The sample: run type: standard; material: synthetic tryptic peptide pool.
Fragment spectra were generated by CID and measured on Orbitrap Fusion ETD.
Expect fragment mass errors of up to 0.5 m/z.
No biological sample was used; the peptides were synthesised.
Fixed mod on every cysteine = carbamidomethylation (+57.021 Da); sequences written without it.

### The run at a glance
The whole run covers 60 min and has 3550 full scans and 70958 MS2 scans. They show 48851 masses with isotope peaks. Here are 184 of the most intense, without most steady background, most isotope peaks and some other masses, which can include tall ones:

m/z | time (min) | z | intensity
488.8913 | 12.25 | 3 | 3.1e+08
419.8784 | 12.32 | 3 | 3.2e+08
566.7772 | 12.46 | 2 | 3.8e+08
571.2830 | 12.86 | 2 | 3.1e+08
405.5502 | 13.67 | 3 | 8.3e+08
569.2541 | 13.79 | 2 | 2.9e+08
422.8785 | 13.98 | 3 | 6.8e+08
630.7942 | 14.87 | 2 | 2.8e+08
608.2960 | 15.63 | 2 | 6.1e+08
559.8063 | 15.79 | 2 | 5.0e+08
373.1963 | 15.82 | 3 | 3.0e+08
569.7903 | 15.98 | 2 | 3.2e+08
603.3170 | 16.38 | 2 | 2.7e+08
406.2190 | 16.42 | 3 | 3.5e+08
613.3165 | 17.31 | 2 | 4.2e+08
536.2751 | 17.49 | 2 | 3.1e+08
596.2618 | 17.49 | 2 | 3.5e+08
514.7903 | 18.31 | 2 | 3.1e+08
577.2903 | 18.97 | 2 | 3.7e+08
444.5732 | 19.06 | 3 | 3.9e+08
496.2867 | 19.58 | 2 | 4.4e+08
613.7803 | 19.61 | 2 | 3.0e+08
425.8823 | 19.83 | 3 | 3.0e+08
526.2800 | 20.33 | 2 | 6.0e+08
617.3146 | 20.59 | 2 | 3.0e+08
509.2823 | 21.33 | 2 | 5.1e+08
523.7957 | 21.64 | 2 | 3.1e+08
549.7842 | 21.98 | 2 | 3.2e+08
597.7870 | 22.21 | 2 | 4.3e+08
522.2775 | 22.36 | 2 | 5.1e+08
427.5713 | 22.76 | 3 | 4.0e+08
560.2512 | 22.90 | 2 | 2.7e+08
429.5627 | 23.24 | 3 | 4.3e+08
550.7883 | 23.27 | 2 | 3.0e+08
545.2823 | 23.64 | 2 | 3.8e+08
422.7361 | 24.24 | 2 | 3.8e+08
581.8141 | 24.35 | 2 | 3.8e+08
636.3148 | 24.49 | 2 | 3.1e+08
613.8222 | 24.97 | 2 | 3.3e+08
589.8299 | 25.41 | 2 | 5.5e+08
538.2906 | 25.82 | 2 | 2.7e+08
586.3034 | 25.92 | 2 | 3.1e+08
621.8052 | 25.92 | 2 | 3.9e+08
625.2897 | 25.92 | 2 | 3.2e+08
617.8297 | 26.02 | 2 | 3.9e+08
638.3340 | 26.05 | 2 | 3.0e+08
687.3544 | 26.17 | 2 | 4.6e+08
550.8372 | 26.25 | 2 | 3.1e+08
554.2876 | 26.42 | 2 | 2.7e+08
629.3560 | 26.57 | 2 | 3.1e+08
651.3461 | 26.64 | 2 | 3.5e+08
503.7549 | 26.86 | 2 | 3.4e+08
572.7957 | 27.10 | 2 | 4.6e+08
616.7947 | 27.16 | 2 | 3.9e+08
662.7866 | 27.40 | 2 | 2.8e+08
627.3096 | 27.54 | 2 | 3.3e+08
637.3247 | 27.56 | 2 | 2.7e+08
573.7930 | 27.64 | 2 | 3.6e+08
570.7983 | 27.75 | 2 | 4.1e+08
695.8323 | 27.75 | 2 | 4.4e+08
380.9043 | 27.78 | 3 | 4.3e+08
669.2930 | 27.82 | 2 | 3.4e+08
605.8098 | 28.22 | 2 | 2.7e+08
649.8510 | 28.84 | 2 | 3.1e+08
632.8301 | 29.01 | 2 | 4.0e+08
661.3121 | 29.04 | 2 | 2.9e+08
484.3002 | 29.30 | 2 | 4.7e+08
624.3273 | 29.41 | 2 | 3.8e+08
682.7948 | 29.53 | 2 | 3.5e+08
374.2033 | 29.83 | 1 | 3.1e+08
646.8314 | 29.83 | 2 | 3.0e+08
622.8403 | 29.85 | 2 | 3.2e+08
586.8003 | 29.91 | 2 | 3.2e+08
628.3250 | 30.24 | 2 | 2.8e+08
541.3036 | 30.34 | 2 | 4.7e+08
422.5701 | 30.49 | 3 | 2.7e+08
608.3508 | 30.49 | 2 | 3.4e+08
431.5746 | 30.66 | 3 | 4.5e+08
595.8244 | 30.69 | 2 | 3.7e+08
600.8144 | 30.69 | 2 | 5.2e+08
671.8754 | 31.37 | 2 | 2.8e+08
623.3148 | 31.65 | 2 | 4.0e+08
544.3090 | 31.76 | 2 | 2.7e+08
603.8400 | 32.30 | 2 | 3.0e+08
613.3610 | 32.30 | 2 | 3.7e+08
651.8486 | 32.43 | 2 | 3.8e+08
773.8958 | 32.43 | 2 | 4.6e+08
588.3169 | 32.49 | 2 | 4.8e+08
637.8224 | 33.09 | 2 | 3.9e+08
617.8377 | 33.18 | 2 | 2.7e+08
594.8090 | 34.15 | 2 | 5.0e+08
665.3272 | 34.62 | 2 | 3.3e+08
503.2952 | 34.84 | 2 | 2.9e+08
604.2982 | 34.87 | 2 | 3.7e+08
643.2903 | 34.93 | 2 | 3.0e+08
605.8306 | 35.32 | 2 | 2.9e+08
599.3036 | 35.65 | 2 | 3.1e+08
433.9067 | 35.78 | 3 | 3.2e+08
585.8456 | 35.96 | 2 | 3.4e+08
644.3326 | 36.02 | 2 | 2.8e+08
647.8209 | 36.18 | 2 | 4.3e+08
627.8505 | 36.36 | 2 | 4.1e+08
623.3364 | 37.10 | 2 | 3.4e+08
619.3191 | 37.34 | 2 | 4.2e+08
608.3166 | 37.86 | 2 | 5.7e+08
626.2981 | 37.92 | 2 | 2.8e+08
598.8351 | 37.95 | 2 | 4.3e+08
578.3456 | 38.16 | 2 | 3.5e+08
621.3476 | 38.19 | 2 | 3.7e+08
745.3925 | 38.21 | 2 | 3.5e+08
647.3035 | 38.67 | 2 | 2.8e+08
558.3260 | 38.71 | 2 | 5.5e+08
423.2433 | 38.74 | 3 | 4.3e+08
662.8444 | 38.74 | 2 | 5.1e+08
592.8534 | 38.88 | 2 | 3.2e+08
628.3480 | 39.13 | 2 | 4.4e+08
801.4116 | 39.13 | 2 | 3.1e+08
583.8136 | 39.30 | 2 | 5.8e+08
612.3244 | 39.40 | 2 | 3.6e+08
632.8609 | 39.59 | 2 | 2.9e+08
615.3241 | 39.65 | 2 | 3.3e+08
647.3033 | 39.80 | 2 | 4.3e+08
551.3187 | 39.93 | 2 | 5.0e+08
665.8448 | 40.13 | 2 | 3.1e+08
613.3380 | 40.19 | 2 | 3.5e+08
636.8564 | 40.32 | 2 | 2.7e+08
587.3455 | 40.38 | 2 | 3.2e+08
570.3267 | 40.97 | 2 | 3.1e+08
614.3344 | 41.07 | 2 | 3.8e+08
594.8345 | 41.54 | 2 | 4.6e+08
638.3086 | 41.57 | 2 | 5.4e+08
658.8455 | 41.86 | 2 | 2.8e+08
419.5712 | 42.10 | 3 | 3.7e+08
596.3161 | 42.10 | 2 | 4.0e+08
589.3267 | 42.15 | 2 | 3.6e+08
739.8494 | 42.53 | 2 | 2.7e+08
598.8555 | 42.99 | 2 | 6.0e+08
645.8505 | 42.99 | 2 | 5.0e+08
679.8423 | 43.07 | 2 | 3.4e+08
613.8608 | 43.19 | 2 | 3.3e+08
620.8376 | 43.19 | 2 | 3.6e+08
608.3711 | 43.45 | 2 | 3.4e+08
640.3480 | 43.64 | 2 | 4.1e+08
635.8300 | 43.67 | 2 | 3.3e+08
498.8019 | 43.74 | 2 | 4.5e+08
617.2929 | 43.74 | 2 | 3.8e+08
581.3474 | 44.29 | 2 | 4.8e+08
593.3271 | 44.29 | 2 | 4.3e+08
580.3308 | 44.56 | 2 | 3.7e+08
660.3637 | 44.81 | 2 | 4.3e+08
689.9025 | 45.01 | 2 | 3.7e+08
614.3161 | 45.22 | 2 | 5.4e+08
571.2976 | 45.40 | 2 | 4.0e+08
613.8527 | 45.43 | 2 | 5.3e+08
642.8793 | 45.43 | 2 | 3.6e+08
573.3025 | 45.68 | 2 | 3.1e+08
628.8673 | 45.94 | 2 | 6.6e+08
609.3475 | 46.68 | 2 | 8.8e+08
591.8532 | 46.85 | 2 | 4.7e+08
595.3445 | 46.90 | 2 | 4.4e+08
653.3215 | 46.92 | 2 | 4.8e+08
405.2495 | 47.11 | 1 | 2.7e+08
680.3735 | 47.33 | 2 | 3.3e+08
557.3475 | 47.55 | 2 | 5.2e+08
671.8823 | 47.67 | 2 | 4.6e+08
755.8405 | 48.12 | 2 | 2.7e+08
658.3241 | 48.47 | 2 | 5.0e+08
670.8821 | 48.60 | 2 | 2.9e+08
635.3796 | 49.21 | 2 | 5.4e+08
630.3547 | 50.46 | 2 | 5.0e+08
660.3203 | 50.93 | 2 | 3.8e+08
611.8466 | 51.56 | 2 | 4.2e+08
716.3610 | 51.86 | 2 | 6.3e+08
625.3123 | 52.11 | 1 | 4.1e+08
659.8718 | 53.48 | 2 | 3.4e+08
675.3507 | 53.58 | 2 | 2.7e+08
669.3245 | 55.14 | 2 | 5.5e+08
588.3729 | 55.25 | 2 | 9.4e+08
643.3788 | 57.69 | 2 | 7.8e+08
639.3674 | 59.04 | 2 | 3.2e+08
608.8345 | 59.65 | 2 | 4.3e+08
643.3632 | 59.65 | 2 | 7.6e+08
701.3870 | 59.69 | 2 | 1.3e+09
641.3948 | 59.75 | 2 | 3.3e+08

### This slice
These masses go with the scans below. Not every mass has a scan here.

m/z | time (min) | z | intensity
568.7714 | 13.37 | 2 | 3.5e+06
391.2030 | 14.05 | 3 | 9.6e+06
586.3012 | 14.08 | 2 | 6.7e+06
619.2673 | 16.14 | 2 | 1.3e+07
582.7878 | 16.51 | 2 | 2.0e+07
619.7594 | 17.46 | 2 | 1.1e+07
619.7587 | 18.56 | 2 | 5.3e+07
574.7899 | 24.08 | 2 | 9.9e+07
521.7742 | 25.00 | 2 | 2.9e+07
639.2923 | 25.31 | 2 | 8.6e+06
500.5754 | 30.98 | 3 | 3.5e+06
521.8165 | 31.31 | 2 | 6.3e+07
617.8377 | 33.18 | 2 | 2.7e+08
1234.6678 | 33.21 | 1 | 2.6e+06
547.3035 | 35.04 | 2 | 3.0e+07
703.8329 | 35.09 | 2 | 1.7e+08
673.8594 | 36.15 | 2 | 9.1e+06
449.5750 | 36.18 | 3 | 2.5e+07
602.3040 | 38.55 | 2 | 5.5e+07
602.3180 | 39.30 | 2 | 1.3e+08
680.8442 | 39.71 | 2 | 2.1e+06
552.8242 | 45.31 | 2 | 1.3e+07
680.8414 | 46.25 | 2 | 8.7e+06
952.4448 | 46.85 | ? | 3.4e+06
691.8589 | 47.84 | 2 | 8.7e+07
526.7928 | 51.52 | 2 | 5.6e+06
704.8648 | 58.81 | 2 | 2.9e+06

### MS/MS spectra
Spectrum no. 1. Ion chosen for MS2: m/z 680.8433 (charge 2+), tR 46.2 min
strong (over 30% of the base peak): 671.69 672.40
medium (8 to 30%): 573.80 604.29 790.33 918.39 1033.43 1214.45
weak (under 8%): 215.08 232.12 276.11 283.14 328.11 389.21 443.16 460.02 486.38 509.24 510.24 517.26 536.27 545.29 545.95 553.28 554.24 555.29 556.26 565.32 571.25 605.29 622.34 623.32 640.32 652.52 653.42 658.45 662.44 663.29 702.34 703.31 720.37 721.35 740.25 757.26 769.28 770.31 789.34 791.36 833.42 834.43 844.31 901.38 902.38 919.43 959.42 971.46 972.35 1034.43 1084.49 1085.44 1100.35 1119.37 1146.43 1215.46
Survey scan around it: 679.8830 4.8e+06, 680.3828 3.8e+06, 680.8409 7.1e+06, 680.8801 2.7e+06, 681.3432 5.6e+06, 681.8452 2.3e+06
Explained peaks:
m/z 276.11: y2
m/z 389.21: y3
m/z 517.26: y4
m/z 604.29: y5
m/z 790.33: y6
m/z 918.39: y7
m/z 1033.43: y8
m/z 1146.43: y9
m/z 573.80: y9++
m/z 623.32: y10++
m/z 215.08: b2
m/z 328.11: b3
m/z 443.16: b4
m/z 571.25: b5
m/z 757.26: b6
m/z 844.31: b7
m/z 972.35: b8
m/z 1085.44: b9
m/z 1214.45: b10
m/z 901.38: y7-NH3
m/z 553.28: b5-H2O
m/z 740.25: b6-NH3
m/z 671.69: parent-H2O++
m/z 605.29: y5 isotope
m/z 791.36: y6 isotope
m/z 919.43: y7 isotope
m/z 1034.43: y8 isotope
m/z 1215.46: b10 isotope
Putative IDs: {"DVLDQWSQLEK": 0.99}

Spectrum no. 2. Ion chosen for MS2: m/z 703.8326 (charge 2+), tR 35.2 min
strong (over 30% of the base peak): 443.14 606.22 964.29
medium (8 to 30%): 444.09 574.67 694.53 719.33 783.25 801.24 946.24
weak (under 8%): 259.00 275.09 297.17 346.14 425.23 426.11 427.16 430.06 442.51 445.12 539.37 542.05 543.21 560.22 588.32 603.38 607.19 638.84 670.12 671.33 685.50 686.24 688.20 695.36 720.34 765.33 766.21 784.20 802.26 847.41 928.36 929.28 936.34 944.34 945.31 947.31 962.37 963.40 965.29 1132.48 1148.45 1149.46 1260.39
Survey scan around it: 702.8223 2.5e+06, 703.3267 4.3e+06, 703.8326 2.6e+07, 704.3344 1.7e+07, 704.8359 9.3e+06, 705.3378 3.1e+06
Explained peaks:
m/z 275.09: y2
m/z 346.14: y3
m/z 443.14: y4
m/z 606.22: y5
m/z 719.33: y6
m/z 847.41: y7
m/z 962.37: y8
m/z 1148.45: y9
m/z 574.67: y9++
m/z 259.00: b2
m/z 688.20: b5
m/z 801.24: b6
m/z 964.29: b7
m/z 1260.39: b10
m/z 945.31: y8-NH3
m/z 427.16: b3-H2O
m/z 542.05: b4-H2O
m/z 670.12: b5-H2O
m/z 783.25: b6-H2O
m/z 946.24: b7-H2O
m/z 936.34: a7
m/z 694.53: parent-H2O++
m/z 444.09: y4 isotope
m/z 543.21: b4-H2O isotope
m/z 607.19: y5 isotope
m/z 720.34: y6 isotope
m/z 802.26: b6 isotope
m/z 963.40: y8 isotope
m/z 965.29: b7 isotope
m/z 1149.46: y9 isotope
Putative IDs: {"EEWDQLYPAQK": 0.99}

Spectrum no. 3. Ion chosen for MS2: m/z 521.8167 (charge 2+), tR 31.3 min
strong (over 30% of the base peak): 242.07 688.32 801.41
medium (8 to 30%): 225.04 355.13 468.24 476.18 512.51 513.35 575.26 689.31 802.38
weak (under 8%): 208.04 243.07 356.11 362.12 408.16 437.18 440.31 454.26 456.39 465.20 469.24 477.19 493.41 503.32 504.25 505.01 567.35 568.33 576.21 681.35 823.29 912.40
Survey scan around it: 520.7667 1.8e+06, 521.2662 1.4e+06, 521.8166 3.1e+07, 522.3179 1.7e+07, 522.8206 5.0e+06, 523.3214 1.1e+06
Explained peaks:
m/z 362.12: y4
m/z 476.18: y5
m/z 575.26: y6
m/z 688.32: y7
m/z 801.41: y8
m/z 465.20: y9++
m/z 242.07: b2
m/z 355.13: b3
m/z 468.24: b4
m/z 567.35: b5
m/z 681.35: b6
m/z 456.39: y9-H2O++
m/z 225.04: b2-NH3
m/z 440.31: a4
m/z 512.51: parent-H2O++
m/z 356.11: b3 isotope
m/z 469.24: b4 isotope
m/z 477.19: y5 isotope
m/z 568.33: b5 isotope
m/z 576.21: y6 isotope
m/z 689.31: y7 isotope
m/z 802.38: y8 isotope
Putative IDs: {"LQILVNSGAK": 0.99}

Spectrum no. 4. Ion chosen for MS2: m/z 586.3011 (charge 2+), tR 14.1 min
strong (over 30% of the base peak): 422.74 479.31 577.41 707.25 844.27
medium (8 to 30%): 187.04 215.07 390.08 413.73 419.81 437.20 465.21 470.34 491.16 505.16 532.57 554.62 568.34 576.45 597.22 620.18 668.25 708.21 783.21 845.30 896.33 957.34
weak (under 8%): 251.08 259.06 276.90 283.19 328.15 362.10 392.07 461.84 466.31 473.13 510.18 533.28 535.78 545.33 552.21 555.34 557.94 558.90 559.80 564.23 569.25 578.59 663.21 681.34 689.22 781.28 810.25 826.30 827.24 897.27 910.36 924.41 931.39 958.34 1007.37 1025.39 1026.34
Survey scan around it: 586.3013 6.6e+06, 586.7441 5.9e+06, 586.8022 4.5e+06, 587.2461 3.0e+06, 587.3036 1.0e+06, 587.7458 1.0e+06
Explained peaks:
m/z 362.10: y3
m/z 491.16: y4
m/z 620.18: y5
m/z 707.25: y6
m/z 844.27: y7
m/z 422.74: y7++
m/z 957.34: y8
m/z 479.31: y8++
m/z 535.78: y9++
m/z 215.07: b2
m/z 328.15: b3
m/z 465.21: b4
m/z 552.21: b5
m/z 681.34: b6
m/z 810.25: b7
m/z 924.41: b8
m/z 1025.39: b9
m/z 473.13: y4-H2O
m/z 689.22: y6-H2O
m/z 826.30: y7-H2O
m/z 413.73: y7-H2O++
m/z 470.34: y8-H2O++
m/z 663.21: b6-H2O
m/z 1007.37: b9-H2O
m/z 187.04: a2
m/z 437.20: a4
m/z 896.33: a8
m/z 577.41: parent-H2O++
m/z 466.31: b4 isotope
m/z 708.21: y6 isotope
m/z 845.30: y7 isotope
m/z 958.34: y8 isotope
m/z 1026.34: b9 isotope
Putative IDs: {"TLIHSEENTK": 0.99}

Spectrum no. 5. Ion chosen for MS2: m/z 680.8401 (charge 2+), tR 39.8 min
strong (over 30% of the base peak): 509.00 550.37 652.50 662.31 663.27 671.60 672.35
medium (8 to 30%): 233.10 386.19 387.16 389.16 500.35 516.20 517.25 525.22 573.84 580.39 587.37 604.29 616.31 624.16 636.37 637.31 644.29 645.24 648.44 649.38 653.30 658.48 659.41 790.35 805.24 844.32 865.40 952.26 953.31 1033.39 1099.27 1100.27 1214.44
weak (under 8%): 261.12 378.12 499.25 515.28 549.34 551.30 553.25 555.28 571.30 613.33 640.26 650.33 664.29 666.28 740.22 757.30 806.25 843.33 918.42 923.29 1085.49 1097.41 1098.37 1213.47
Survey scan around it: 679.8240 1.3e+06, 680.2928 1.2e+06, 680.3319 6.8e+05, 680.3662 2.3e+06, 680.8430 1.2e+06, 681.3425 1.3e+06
The same precursor as scan 1, but 6 min earlier. Shared peaks include that scan's b10, y3, y4, y5, y6, y7, y8 and y9++.
Explained peaks:
m/z 389.16: y3
m/z 517.25: y4
m/z 604.29: y5
m/z 790.35: y6
m/z 918.42: y7
m/z 1033.39: y8
m/z 573.84: y9++
m/z 571.30: b5
m/z 757.30: b6
m/z 844.32: b7
m/z 1085.49: b9
m/z 1214.44: b10
m/z 499.25: y4-H2O
m/z 553.25: b5-H2O
m/z 740.22: b6-NH3
m/z 671.60: parent-H2O++
Putative IDs: {"DVLDQWSQLEK": 0.99}

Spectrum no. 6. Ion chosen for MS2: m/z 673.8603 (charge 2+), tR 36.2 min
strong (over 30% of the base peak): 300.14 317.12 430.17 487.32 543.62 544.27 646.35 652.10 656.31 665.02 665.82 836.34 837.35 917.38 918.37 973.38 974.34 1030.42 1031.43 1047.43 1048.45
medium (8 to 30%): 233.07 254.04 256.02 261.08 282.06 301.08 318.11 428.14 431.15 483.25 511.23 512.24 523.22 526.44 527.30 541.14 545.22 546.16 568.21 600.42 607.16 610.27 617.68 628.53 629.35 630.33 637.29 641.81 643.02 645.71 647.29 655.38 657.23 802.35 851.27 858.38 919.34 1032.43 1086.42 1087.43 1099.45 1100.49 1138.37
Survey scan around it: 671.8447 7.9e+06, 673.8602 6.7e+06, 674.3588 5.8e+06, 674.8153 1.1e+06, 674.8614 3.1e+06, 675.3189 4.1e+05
Explained peaks:
m/z 317.12: y3
m/z 430.17: y4
m/z 973.38: y9
m/z 487.32: y9++
m/z 1086.42: y10
m/z 543.62: y10++
m/z 261.08: b2
m/z 917.38: b8
m/z 1030.42: b9
m/z 300.14: y3-NH3
m/z 802.35: y7-NH3
m/z 233.07: a2
m/z 665.02: parent-H2O++
m/z 918.37: b8 isotope
m/z 974.34: y9 isotope
m/z 1031.43: b9 isotope
Putative IDs: {"(+42.01)-MSIGPNFQLGLK": 0.99}

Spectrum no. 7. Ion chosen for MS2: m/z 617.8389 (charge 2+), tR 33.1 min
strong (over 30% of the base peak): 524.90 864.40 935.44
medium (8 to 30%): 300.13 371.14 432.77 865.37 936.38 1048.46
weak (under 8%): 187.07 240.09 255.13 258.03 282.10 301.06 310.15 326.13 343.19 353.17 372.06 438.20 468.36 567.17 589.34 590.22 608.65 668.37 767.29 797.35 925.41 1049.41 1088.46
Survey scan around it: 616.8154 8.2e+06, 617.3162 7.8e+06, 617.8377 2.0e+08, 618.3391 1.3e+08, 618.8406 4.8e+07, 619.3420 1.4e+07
Explained peaks:
m/z 310.15: y2
m/z 438.20: y3
m/z 567.17: y4
m/z 767.29: y6
m/z 864.40: y7
m/z 432.77: y7++
m/z 935.44: y8
m/z 1048.46: y9
m/z 524.90: y9++
m/z 187.07: b2
m/z 300.13: b3
m/z 371.14: b4
m/z 668.37: b7
m/z 797.35: b8
m/z 925.41: b9
m/z 282.10: b3-H2O
m/z 353.17: b4-H2O
m/z 343.19: a4
m/z 608.65: parent-H2O++
m/z 372.06: b4 isotope
m/z 865.37: y7 isotope
m/z 936.38: y8 isotope
m/z 1049.41: y9 isotope
Putative IDs: {"SVIAPSLEQYK": 0.99}

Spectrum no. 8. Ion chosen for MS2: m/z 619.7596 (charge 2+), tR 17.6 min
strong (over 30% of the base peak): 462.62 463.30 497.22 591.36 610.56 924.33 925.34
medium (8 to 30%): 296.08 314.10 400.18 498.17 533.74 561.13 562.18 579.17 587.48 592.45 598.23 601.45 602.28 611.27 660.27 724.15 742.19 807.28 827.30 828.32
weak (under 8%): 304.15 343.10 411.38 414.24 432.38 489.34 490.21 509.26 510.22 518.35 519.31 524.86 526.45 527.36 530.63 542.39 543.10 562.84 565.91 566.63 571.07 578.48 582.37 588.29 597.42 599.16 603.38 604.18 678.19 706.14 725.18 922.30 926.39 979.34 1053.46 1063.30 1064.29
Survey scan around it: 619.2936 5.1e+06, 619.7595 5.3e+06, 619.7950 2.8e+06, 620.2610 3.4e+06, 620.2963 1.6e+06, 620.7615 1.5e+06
Explained peaks:
m/z 343.10: y3
m/z 400.18: y4
m/z 497.22: y5
m/z 660.27: y6
m/z 807.28: y7
m/z 922.30: y8
m/z 979.34: y9
m/z 533.74: y10++
m/z 579.17: b6
m/z 742.19: b7
m/z 1064.29: b11
m/z 561.13: b6-H2O
m/z 724.15: b7-H2O
m/z 610.56: parent-H2O++
m/z 498.17: y5 isotope
Putative IDs: {"N(+0.98)GSGDM(+15.99)YPGPAR": 0.95}

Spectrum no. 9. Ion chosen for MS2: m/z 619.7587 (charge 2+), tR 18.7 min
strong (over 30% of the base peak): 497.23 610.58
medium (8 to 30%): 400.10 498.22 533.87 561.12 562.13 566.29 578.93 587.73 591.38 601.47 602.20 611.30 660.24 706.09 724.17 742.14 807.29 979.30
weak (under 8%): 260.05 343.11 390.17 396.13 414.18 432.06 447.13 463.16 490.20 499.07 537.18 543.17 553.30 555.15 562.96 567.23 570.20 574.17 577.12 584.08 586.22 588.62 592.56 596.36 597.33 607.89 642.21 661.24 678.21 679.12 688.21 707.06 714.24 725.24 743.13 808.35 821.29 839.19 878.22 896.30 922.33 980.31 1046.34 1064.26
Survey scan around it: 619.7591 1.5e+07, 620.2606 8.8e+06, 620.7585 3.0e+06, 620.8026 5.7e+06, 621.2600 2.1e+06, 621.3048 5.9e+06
The same precursor as scan 8. The peaks in common include that scan's y3, y4, y5, y6, y7, y8, y9 and y10++.
Explained peaks:
m/z 343.11: y3
m/z 400.10: y4
m/z 497.23: y5
m/z 660.24: y6
m/z 807.29: y7
m/z 922.33: y8
m/z 979.30: y9
m/z 490.20: y9++
m/z 533.87: y10++
m/z 260.05: b3
m/z 432.06: b5
m/z 578.93: b6
m/z 742.14: b7
m/z 839.19: b8
m/z 896.30: b9
m/z 1064.26: b11
m/z 642.21: y6-H2O
m/z 414.18: b5-H2O
m/z 561.12: b6-H2O
m/z 724.17: b7-H2O
m/z 878.22: b9-H2O
m/z 1046.34: b11-H2O
m/z 610.58: parent-H2O++
m/z 498.22: y5 isotope
m/z 661.24: y6 isotope
m/z 743.13: b7 isotope
m/z 808.35: y7 isotope
m/z 980.31: y9 isotope
Putative IDs: {"N(+0.98)GSGDM(+15.99)YPGPAR": 0.98}

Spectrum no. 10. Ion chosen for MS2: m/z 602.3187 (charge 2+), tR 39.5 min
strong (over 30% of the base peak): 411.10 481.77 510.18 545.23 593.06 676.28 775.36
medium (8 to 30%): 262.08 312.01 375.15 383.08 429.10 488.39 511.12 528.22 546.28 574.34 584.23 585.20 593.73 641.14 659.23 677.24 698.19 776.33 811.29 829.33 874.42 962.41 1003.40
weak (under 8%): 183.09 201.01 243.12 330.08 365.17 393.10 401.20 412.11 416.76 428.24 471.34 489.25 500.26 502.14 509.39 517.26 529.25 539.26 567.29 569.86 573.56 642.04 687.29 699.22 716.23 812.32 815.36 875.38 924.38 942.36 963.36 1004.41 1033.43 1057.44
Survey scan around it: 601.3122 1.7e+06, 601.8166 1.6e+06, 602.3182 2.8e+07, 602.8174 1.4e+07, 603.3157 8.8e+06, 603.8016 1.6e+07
Explained peaks:
m/z 262.08: y2
m/z 375.15: y3
m/z 488.39: y4
m/z 545.23: y5
m/z 676.28: y6
m/z 775.36: y7
m/z 874.42: y8
m/z 1003.40: y9
m/z 201.01: b2
m/z 330.08: b3
m/z 429.10: b4
m/z 528.22: b5
m/z 659.23: b6
m/z 716.23: b7
m/z 829.33: b8
m/z 942.36: b9
m/z 183.09: b2-H2O
m/z 312.01: b3-H2O
m/z 411.10: b4-H2O
m/z 510.18: b5-H2O
m/z 641.14: b6-H2O
m/z 698.19: b7-H2O
m/z 811.29: b8-H2O
m/z 924.38: b9-H2O
m/z 401.20: a4
m/z 500.26: a5
m/z 593.06: parent-H2O++
m/z 489.25: y4 isotope
m/z 511.12: b5-H2O isotope
m/z 529.25: b5 isotope
m/z 546.28: y5 isotope
m/z 642.04: b6-H2O isotope
m/z 677.24: y6 isotope
m/z 699.22: b7-H2O isotope
m/z 776.33: y7 isotope
m/z 812.32: b8-H2O isotope
m/z 875.38: y8 isotope
m/z 1004.41: y9 isotope
Putative IDs: {"EAEVVMGIIDK": 0.99}

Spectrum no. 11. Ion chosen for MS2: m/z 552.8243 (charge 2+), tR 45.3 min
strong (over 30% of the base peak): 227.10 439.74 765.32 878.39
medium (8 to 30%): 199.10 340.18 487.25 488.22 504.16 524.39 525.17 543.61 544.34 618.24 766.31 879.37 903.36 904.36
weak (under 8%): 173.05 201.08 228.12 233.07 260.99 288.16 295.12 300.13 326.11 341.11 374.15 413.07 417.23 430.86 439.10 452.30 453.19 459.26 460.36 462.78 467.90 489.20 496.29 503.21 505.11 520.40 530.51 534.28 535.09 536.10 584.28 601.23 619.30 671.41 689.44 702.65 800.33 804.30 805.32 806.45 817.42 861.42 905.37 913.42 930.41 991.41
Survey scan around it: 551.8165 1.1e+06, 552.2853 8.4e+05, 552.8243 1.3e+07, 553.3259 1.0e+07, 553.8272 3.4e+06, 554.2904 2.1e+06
Explained peaks:
m/z 288.16: y2
m/z 417.23: y3
m/z 504.16: y4
m/z 618.24: y5
m/z 765.32: y6
m/z 878.39: y7
m/z 439.74: y7++
m/z 991.41: y8
m/z 496.29: y8++
m/z 227.10: b2
m/z 340.18: b3
m/z 487.25: b4
m/z 817.42: b7
m/z 930.41: b8
m/z 584.28: b5-NH3
m/z 800.33: b7-NH3
m/z 913.42: b8-NH3
m/z 199.10: a2
m/z 459.26: a4
m/z 543.61: parent-H2O++
m/z 505.11: y4 isotope
m/z 619.30: y5 isotope
m/z 766.31: y6 isotope
m/z 879.37: y7 isotope
Putative IDs: {"LLLFNSELR": 0.99}

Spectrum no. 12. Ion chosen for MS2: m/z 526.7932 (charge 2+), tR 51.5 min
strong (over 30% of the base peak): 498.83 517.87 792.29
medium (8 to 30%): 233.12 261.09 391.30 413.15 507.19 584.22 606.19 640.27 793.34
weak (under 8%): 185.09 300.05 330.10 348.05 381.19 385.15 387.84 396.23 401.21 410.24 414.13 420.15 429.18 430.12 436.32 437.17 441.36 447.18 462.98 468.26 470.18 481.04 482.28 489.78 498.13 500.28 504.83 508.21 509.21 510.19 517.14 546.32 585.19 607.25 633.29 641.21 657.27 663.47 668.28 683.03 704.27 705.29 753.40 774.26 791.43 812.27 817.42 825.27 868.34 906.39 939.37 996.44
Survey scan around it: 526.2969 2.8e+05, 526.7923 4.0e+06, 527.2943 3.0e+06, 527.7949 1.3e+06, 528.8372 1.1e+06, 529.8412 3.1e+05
Explained peaks:
m/z 420.15: y3
m/z 507.19: y4
m/z 606.19: y5
m/z 705.29: y6
m/z 792.29: y7
m/z 261.09: b2
m/z 348.05: b3
m/z 447.18: b4
m/z 546.32: b5
m/z 633.29: b6
m/z 793.34: b7
m/z 906.39: b8
m/z 429.18: b4-H2O
m/z 233.12: a2
m/z 517.87: parent-H2O++
m/z 430.12: b4-H2O isotope
m/z 607.25: y5 isotope
Putative IDs: {"IFSVVSCLK": 0.99}

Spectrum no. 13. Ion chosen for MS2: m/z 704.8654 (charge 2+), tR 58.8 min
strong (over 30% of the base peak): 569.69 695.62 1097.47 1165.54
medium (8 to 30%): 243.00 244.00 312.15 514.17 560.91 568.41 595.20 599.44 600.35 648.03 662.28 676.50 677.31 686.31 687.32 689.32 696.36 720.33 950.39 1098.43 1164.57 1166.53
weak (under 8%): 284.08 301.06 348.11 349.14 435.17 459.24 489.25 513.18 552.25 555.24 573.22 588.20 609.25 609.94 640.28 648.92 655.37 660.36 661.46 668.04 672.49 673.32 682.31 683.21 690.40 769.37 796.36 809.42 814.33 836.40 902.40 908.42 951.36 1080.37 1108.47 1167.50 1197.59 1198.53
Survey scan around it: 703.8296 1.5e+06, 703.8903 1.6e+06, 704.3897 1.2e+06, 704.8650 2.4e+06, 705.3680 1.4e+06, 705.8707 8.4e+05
Explained peaks:
m/z 489.25: y4
m/z 588.20: y5
m/z 689.32: y6
m/z 836.40: y7
m/z 950.39: y8
m/z 1097.47: y9
m/z 312.15: b2
m/z 459.24: b3
m/z 573.22: b4
m/z 720.33: b5
m/z 555.24: b4-H2O
m/z 902.40: b7-H2O
m/z 284.08: a2
m/z 695.62: parent-H2O++
m/z 690.40: y6 isotope
m/z 951.36: y8 isotope
m/z 1098.43: y9 isotope
Putative IDs: {"(+26.02)-VWFNFTVENVK": 0.65}

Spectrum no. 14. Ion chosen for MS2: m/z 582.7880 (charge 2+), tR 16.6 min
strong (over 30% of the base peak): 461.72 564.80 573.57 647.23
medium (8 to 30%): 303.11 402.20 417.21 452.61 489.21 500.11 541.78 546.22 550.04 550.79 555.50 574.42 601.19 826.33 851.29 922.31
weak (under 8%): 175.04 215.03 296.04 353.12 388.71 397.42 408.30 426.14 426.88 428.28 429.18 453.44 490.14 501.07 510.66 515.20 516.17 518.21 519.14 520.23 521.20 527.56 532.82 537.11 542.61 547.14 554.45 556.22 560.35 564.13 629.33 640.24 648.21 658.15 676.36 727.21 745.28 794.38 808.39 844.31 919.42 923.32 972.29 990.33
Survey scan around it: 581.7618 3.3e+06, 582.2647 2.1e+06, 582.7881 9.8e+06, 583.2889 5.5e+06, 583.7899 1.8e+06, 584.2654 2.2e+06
Explained peaks:
m/z 175.04: y1
m/z 303.11: y2
m/z 402.20: y3
m/z 489.21: y4
m/z 546.22: y5
m/z 647.23: y6
m/z 794.38: y7
m/z 851.29: y8
m/z 426.14: y8++
m/z 922.31: y9
m/z 461.72: y9++
m/z 676.36: b7
m/z 990.33: b10
m/z 629.33: y6-H2O
m/z 417.21: y8-H2O++
m/z 452.61: y9-H2O++
m/z 296.04: b3-H2O
m/z 353.12: b4-H2O
m/z 500.11: b5-H2O
m/z 601.19: b6-H2O
m/z 658.15: b7-H2O
m/z 745.28: b8-H2O
m/z 844.31: b9-H2O
m/z 972.29: b10-H2O
m/z 215.03: a2
m/z 573.57: parent-H2O++
m/z 501.07: b5-H2O isotope
m/z 547.14: y5 isotope
m/z 923.32: y9 isotope
Putative IDs: {"ELAGM(+15.99)TGSVQR": 0.99}

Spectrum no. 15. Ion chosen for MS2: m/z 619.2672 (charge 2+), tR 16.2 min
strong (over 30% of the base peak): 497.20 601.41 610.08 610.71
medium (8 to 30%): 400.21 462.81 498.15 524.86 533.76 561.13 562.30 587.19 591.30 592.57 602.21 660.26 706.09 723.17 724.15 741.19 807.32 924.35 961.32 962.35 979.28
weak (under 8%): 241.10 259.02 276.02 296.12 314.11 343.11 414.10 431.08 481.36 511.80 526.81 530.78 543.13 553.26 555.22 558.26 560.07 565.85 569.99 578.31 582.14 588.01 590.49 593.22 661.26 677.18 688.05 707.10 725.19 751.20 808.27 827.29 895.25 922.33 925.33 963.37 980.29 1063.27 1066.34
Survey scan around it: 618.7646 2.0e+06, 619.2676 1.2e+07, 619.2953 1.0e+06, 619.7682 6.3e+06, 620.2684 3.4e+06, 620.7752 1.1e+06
Relative to scan 9, this peptide measures about 0.98 Da lighter. The peaks in common include that scan's y3, y4, y5, y6, y7, y8, y9 and y10++.
Explained peaks:
m/z 343.11: y3
m/z 400.21: y4
m/z 497.20: y5
m/z 660.26: y6
m/z 807.32: y7
m/z 922.33: y8
m/z 979.28: y9
m/z 1066.34: y10
m/z 533.76: y10++
m/z 562.30: y11++
m/z 259.02: b3
m/z 431.08: b5
m/z 741.19: b7
m/z 895.25: b9
m/z 1063.27: b11
m/z 961.32: y9-H2O
m/z 524.86: y10-H2O++
m/z 241.10: b3-H2O
m/z 414.10: b5-NH3
m/z 560.07: b6-H2O
m/z 561.13: b6-NH3
m/z 723.17: b7-H2O
m/z 724.15: b7-NH3
m/z 610.08: parent-H2O++
m/z 498.15: y5 isotope
m/z 661.26: y6 isotope
m/z 725.19: b7-NH3 isotope
m/z 808.27: y7 isotope
m/z 980.29: y9 isotope
Putative IDs: {"NGSGDM(+15.99)YPGPAR": 0.99}

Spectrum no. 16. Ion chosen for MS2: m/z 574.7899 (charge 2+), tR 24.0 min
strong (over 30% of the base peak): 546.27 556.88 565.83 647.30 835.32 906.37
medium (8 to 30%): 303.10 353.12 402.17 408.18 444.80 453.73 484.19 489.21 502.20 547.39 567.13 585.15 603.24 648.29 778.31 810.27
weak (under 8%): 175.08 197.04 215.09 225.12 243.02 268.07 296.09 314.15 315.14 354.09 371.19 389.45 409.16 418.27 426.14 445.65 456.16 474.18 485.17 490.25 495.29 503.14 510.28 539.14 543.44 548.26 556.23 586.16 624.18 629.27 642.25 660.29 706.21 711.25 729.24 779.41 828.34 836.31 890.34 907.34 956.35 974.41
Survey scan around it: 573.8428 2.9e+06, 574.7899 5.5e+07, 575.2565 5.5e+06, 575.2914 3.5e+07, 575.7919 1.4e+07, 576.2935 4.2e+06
Compared with scan 14, the neutral mass is about 16.00 Da lighter. Recurring here: scan 14's y1, y2, y3, y4, y5 and y6. Shifted by that mass, divided by the ion's charge: scan 14's b7 to 660.29, b10 to 974.41, y7 to 778.31, y8 to 835.32, y8++ to 418.27.
Explained peaks:
m/z 175.08: y1
m/z 303.10: y2
m/z 402.17: y3
m/z 489.21: y4
m/z 546.27: y5
m/z 647.30: y6
m/z 778.31: y7
m/z 835.32: y8
m/z 418.27: y8++
m/z 906.37: y9
m/z 453.73: y9++
m/z 510.28: y10++
m/z 243.02: b2
m/z 314.15: b3
m/z 371.19: b4
m/z 502.20: b5
m/z 603.24: b6
m/z 660.29: b7
m/z 974.41: b10
m/z 629.27: y6-H2O
m/z 444.80: y9-H2O++
m/z 225.12: b2-H2O
m/z 296.09: b3-H2O
m/z 353.12: b4-H2O
m/z 484.19: b5-H2O
m/z 585.15: b6-H2O
m/z 642.25: b7-H2O
m/z 729.24: b8-H2O
m/z 828.34: b9-H2O
m/z 956.35: b10-H2O
m/z 215.09: a2
m/z 474.18: a5
m/z 565.83: parent-H2O++
m/z 485.17: b5-H2O isotope
m/z 490.25: y4 isotope
m/z 503.14: b5 isotope
m/z 547.39: y5 isotope
m/z 586.16: b6-H2O isotope
m/z 648.29: y6 isotope
m/z 779.41: y7 isotope
m/z 836.31: y8 isotope
m/z 907.34: y9 isotope
Putative IDs: {"ELAGMTGSVQR": 0.99}

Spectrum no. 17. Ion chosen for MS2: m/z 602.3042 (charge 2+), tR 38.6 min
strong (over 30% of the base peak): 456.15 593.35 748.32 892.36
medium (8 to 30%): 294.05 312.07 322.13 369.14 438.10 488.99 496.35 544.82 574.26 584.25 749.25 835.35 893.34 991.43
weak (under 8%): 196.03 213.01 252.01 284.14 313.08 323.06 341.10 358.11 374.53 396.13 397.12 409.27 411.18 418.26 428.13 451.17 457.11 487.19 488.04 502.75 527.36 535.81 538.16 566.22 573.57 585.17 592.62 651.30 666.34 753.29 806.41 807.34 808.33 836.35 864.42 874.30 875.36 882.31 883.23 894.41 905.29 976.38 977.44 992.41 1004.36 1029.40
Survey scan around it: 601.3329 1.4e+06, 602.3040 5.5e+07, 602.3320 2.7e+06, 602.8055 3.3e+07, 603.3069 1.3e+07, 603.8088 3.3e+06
Explained peaks:
m/z 322.13: y2
m/z 451.17: y3
m/z 538.16: y4
m/z 651.30: y5
m/z 748.32: y6
m/z 835.35: y7
m/z 418.26: y7++
m/z 892.36: y8
m/z 991.43: y9
m/z 496.35: y9++
m/z 544.82: y10++
m/z 213.01: b2
m/z 312.07: b3
m/z 369.14: b4
m/z 456.15: b5
m/z 666.34: b7
m/z 753.29: b8
m/z 882.31: b9
m/z 1029.40: b10
m/z 874.30: y8-H2O
m/z 196.03: b2-NH3
m/z 294.05: b3-H2O
m/z 438.10: b5-H2O
m/z 864.42: b9-H2O
m/z 284.14: a3
m/z 341.10: a4
m/z 428.13: a5
m/z 593.35: parent-H2O++
m/z 457.11: b5 isotope
m/z 749.25: y6 isotope
m/z 836.35: y7 isotope
m/z 883.23: b9 isotope
m/z 893.34: y8 isotope
m/z 992.41: y9 isotope
Putative IDs: {"DPVGSPLSEFR": 0.99}

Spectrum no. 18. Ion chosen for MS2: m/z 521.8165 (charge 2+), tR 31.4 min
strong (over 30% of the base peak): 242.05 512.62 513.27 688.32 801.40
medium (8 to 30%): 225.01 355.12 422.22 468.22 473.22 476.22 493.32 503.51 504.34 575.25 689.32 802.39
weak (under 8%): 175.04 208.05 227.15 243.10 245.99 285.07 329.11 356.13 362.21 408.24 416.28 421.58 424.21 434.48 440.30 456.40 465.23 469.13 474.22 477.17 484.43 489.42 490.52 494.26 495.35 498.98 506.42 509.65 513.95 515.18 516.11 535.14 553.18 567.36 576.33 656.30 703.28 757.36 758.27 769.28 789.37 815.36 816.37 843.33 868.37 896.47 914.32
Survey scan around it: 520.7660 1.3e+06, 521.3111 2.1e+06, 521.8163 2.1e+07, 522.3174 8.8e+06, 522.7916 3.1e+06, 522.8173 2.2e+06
Same precursor as scan 3 and at about the same time. Recurring here: scan 3's b4, b5, y4, y5, y6, y7, y8 and y9++.
Explained peaks:
m/z 362.21: y4
m/z 476.22: y5
m/z 575.25: y6
m/z 688.32: y7
m/z 801.40: y8
m/z 465.23: y9++
m/z 242.05: b2
m/z 355.12: b3
m/z 468.22: b4
m/z 567.36: b5
m/z 896.47: b9
m/z 225.01: b2-NH3
m/z 440.30: a4
m/z 512.62: parent-H2O++
m/z 356.13: b3 isotope
m/z 469.13: b4 isotope
m/z 477.17: y5 isotope
m/z 576.33: y6 isotope
m/z 689.32: y7 isotope
m/z 802.39: y8 isotope
Putative IDs: {"LQILVNSGAK": 0.99}

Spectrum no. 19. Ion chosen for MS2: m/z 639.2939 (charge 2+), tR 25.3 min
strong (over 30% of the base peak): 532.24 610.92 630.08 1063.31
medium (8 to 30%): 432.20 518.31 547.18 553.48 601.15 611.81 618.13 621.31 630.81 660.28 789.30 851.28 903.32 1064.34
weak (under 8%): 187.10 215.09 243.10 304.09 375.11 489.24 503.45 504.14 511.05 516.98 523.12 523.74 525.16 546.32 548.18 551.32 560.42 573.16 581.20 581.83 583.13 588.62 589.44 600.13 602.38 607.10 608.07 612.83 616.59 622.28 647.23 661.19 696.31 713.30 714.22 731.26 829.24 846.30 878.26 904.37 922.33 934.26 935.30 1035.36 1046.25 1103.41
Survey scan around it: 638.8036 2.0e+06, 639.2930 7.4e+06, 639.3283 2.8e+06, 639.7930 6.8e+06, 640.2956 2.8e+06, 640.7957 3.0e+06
Explained peaks:
m/z 304.09: y2
m/z 432.20: y3
m/z 547.18: y4
m/z 660.28: y5
m/z 789.30: y6
m/z 903.32: y7
m/z 1063.31: y8
m/z 532.24: y8++
m/z 215.09: b2
m/z 375.11: b3
m/z 489.24: b4
m/z 618.13: b5
m/z 731.26: b6
m/z 846.30: b7
m/z 1103.41: b9
m/z 600.13: b5-H2O
m/z 601.15: b5-NH3
m/z 713.30: b6-H2O
m/z 714.22: b6-NH3
m/z 829.24: b7-NH3
m/z 187.10: a2
m/z 630.08: parent-H2O++
m/z 548.18: y4 isotope
m/z 661.19: y5 isotope
m/z 904.37: y7 isotope
m/z 1064.34: y8 isotope
Putative IDs: {"TLCNELDQER": 0.99}

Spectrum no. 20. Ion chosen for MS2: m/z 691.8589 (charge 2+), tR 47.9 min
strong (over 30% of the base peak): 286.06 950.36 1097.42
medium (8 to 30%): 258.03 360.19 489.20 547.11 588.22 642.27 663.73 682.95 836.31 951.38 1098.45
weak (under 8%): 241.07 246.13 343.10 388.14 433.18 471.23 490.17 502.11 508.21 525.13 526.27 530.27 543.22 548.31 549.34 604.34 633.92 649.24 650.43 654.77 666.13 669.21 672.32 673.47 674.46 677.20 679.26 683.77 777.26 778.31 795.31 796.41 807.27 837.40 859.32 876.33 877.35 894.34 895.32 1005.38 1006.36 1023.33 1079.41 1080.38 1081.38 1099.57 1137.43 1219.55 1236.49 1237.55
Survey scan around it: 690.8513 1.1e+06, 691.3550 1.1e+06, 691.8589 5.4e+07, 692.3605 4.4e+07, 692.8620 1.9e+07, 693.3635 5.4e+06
Explained peaks:
m/z 246.13: y2
m/z 360.19: y3
m/z 489.20: y4
m/z 588.22: y5
m/z 836.31: y7
m/z 950.36: y8
m/z 1097.42: y9
m/z 549.34: y9++
m/z 642.27: y10++
m/z 286.06: b2
m/z 433.18: b3
m/z 547.11: b4
m/z 795.31: b6
m/z 894.34: b7
m/z 1023.33: b8
m/z 1137.43: b9
m/z 1236.49: b10
m/z 471.23: y4-H2O
m/z 1079.41: y9-H2O
m/z 1080.38: y9-NH3
m/z 530.27: b4-NH3
m/z 677.20: b5-NH3
m/z 777.26: b6-H2O
m/z 778.31: b6-NH3
m/z 876.33: b7-H2O
m/z 1005.38: b8-H2O
m/z 1006.36: b8-NH3
m/z 1219.55: b10-NH3
m/z 258.03: a2
m/z 682.95: parent-H2O++
m/z 490.17: y4 isotope
m/z 796.41: b6 isotope
m/z 837.40: y7 isotope
m/z 895.32: b7 isotope
m/z 951.38: y8 isotope
m/z 1081.38: y9-NH3 isotope
m/z 1098.45: y9 isotope
m/z 1237.55: b10 isotope
Putative IDs: {"VWFNFTVENVK": 0.99}

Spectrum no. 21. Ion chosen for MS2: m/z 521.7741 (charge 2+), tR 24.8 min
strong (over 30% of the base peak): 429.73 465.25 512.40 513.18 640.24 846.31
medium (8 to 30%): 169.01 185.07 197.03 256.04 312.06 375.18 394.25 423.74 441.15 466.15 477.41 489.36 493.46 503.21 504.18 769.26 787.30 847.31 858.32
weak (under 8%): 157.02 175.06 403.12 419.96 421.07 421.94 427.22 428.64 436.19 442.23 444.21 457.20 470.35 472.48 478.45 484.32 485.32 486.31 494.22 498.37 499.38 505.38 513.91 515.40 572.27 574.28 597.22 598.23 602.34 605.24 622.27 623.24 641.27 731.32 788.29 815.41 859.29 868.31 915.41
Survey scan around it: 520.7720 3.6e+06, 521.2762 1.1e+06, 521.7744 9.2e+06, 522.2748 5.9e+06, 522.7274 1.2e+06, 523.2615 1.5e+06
Explained peaks:
m/z 175.06: y1
m/z 312.06: y2
m/z 441.15: y3
m/z 640.24: y5
m/z 787.30: y6
m/z 394.25: y6++
m/z 858.32: y7
m/z 429.73: y7++
m/z 465.25: y8++
m/z 185.07: b2
m/z 256.04: b3
m/z 403.12: b4
m/z 602.34: b6
m/z 731.32: b7
m/z 868.31: b8
m/z 622.27: y5-H2O
m/z 769.26: y6-H2O
m/z 375.18: a4
m/z 503.21: a5
m/z 574.28: a6
m/z 641.27: y5 isotope
m/z 788.29: y6 isotope
m/z 859.29: y7 isotope
Putative IDs: {"LAAFQAEHR": 0.99}

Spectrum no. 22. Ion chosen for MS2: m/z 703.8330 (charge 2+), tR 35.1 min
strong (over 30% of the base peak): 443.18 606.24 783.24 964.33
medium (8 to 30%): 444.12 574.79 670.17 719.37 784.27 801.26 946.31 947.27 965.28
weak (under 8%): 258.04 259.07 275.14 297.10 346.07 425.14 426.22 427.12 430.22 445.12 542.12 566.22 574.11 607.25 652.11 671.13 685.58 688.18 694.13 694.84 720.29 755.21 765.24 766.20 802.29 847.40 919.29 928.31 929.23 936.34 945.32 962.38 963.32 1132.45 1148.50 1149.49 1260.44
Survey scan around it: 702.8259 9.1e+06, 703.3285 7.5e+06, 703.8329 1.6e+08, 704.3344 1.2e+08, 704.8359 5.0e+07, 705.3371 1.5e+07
The same precursor as scan 2 and at about the same time. Recurring here: scan 2's y2, y4, y5, y6, y7, y8, y9 and y9++.
Explained peaks:
m/z 275.14: y2
m/z 443.18: y4
m/z 606.24: y5
m/z 719.37: y6
m/z 847.40: y7
m/z 962.38: y8
m/z 1148.50: y9
m/z 574.79: y9++
m/z 688.18: b5
m/z 801.26: b6
m/z 964.33: b7
m/z 1132.45: b9
m/z 1260.44: b10
m/z 425.14: y4-H2O
m/z 542.12: b4-H2O
m/z 670.17: b5-H2O
m/z 783.24: b6-H2O
m/z 946.31: b7-H2O
m/z 694.84: parent-H2O++
m/z 444.12: y4 isotope
m/z 607.25: y5 isotope
m/z 720.29: y6 isotope
m/z 802.29: b6 isotope
m/z 963.32: y8 isotope
m/z 965.28: b7 isotope
m/z 1149.49: y9 isotope
Putative IDs: {"EEWDQLYPAQK": 0.99}

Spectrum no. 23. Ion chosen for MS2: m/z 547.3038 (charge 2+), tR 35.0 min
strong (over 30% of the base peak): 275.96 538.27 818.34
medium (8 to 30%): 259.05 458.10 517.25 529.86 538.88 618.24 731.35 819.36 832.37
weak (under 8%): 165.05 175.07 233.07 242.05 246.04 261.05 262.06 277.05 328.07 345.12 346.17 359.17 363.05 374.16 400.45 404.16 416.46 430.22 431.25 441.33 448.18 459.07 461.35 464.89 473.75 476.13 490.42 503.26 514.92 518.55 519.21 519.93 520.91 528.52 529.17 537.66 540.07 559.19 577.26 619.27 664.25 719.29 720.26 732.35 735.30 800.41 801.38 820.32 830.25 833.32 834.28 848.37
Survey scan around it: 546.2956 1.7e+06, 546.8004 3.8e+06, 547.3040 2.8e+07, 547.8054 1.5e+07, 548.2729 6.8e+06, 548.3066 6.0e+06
Explained peaks:
m/z 246.04: y2
m/z 359.17: y3
m/z 430.22: y4
m/z 517.25: y5
m/z 618.24: y6
m/z 731.35: y7
m/z 818.34: y8
m/z 473.75: y9++
m/z 275.96: b2
m/z 363.05: b3
m/z 476.13: b4
m/z 577.26: b5
m/z 800.41: y8-H2O
m/z 259.05: b2-NH3
m/z 345.12: b3-H2O
m/z 458.10: b4-H2O
m/z 538.27: parent-H2O++
m/z 431.25: y4 isotope
m/z 619.27: y6 isotope
m/z 732.35: y7 isotope
m/z 819.36: y8 isotope
Putative IDs: {"FQSLTSALAR": 0.99}

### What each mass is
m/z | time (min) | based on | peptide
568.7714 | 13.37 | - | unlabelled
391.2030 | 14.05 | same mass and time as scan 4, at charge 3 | TLIHSEENTK
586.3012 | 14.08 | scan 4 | TLIHSEENTK
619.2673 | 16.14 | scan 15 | NGSGDM(+15.99)YPGPAR
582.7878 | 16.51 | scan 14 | ELAGM(+15.99)TGSVQR
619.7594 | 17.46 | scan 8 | N(+0.98)GSGDM(+15.99)YPGPAR
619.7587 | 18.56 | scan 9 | N(+0.98)GSGDM(+15.99)YPGPAR
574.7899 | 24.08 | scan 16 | ELAGMTGSVQR
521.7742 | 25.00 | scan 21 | LAAFQAEHR
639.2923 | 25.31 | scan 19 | TLCNELDQER
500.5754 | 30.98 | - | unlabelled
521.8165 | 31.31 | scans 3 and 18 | LQILVNSGAK
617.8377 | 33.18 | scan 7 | SVIAPSLEQYK
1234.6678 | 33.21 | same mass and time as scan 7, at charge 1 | SVIAPSLEQYK
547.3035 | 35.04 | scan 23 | FQSLTSALAR
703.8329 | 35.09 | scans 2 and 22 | EEWDQLYPAQK
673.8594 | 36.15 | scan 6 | (+42.01)-MSIGPNFQLGLK
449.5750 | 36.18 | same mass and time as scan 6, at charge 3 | (+42.01)-MSIGPNFQLGLK
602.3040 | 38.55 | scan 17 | DPVGSPLSEFR
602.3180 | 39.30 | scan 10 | EAEVVMGIIDK
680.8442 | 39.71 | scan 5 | DVLDQWSQLEK
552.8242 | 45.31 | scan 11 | LLLFNSELR
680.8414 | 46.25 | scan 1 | DVLDQWSQLEK
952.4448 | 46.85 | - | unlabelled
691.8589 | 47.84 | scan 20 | VWFNFTVENVK
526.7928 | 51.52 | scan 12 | IFSVVSCLK
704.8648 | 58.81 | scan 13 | (+26.02)-VWFNFTVENVK (uncertain)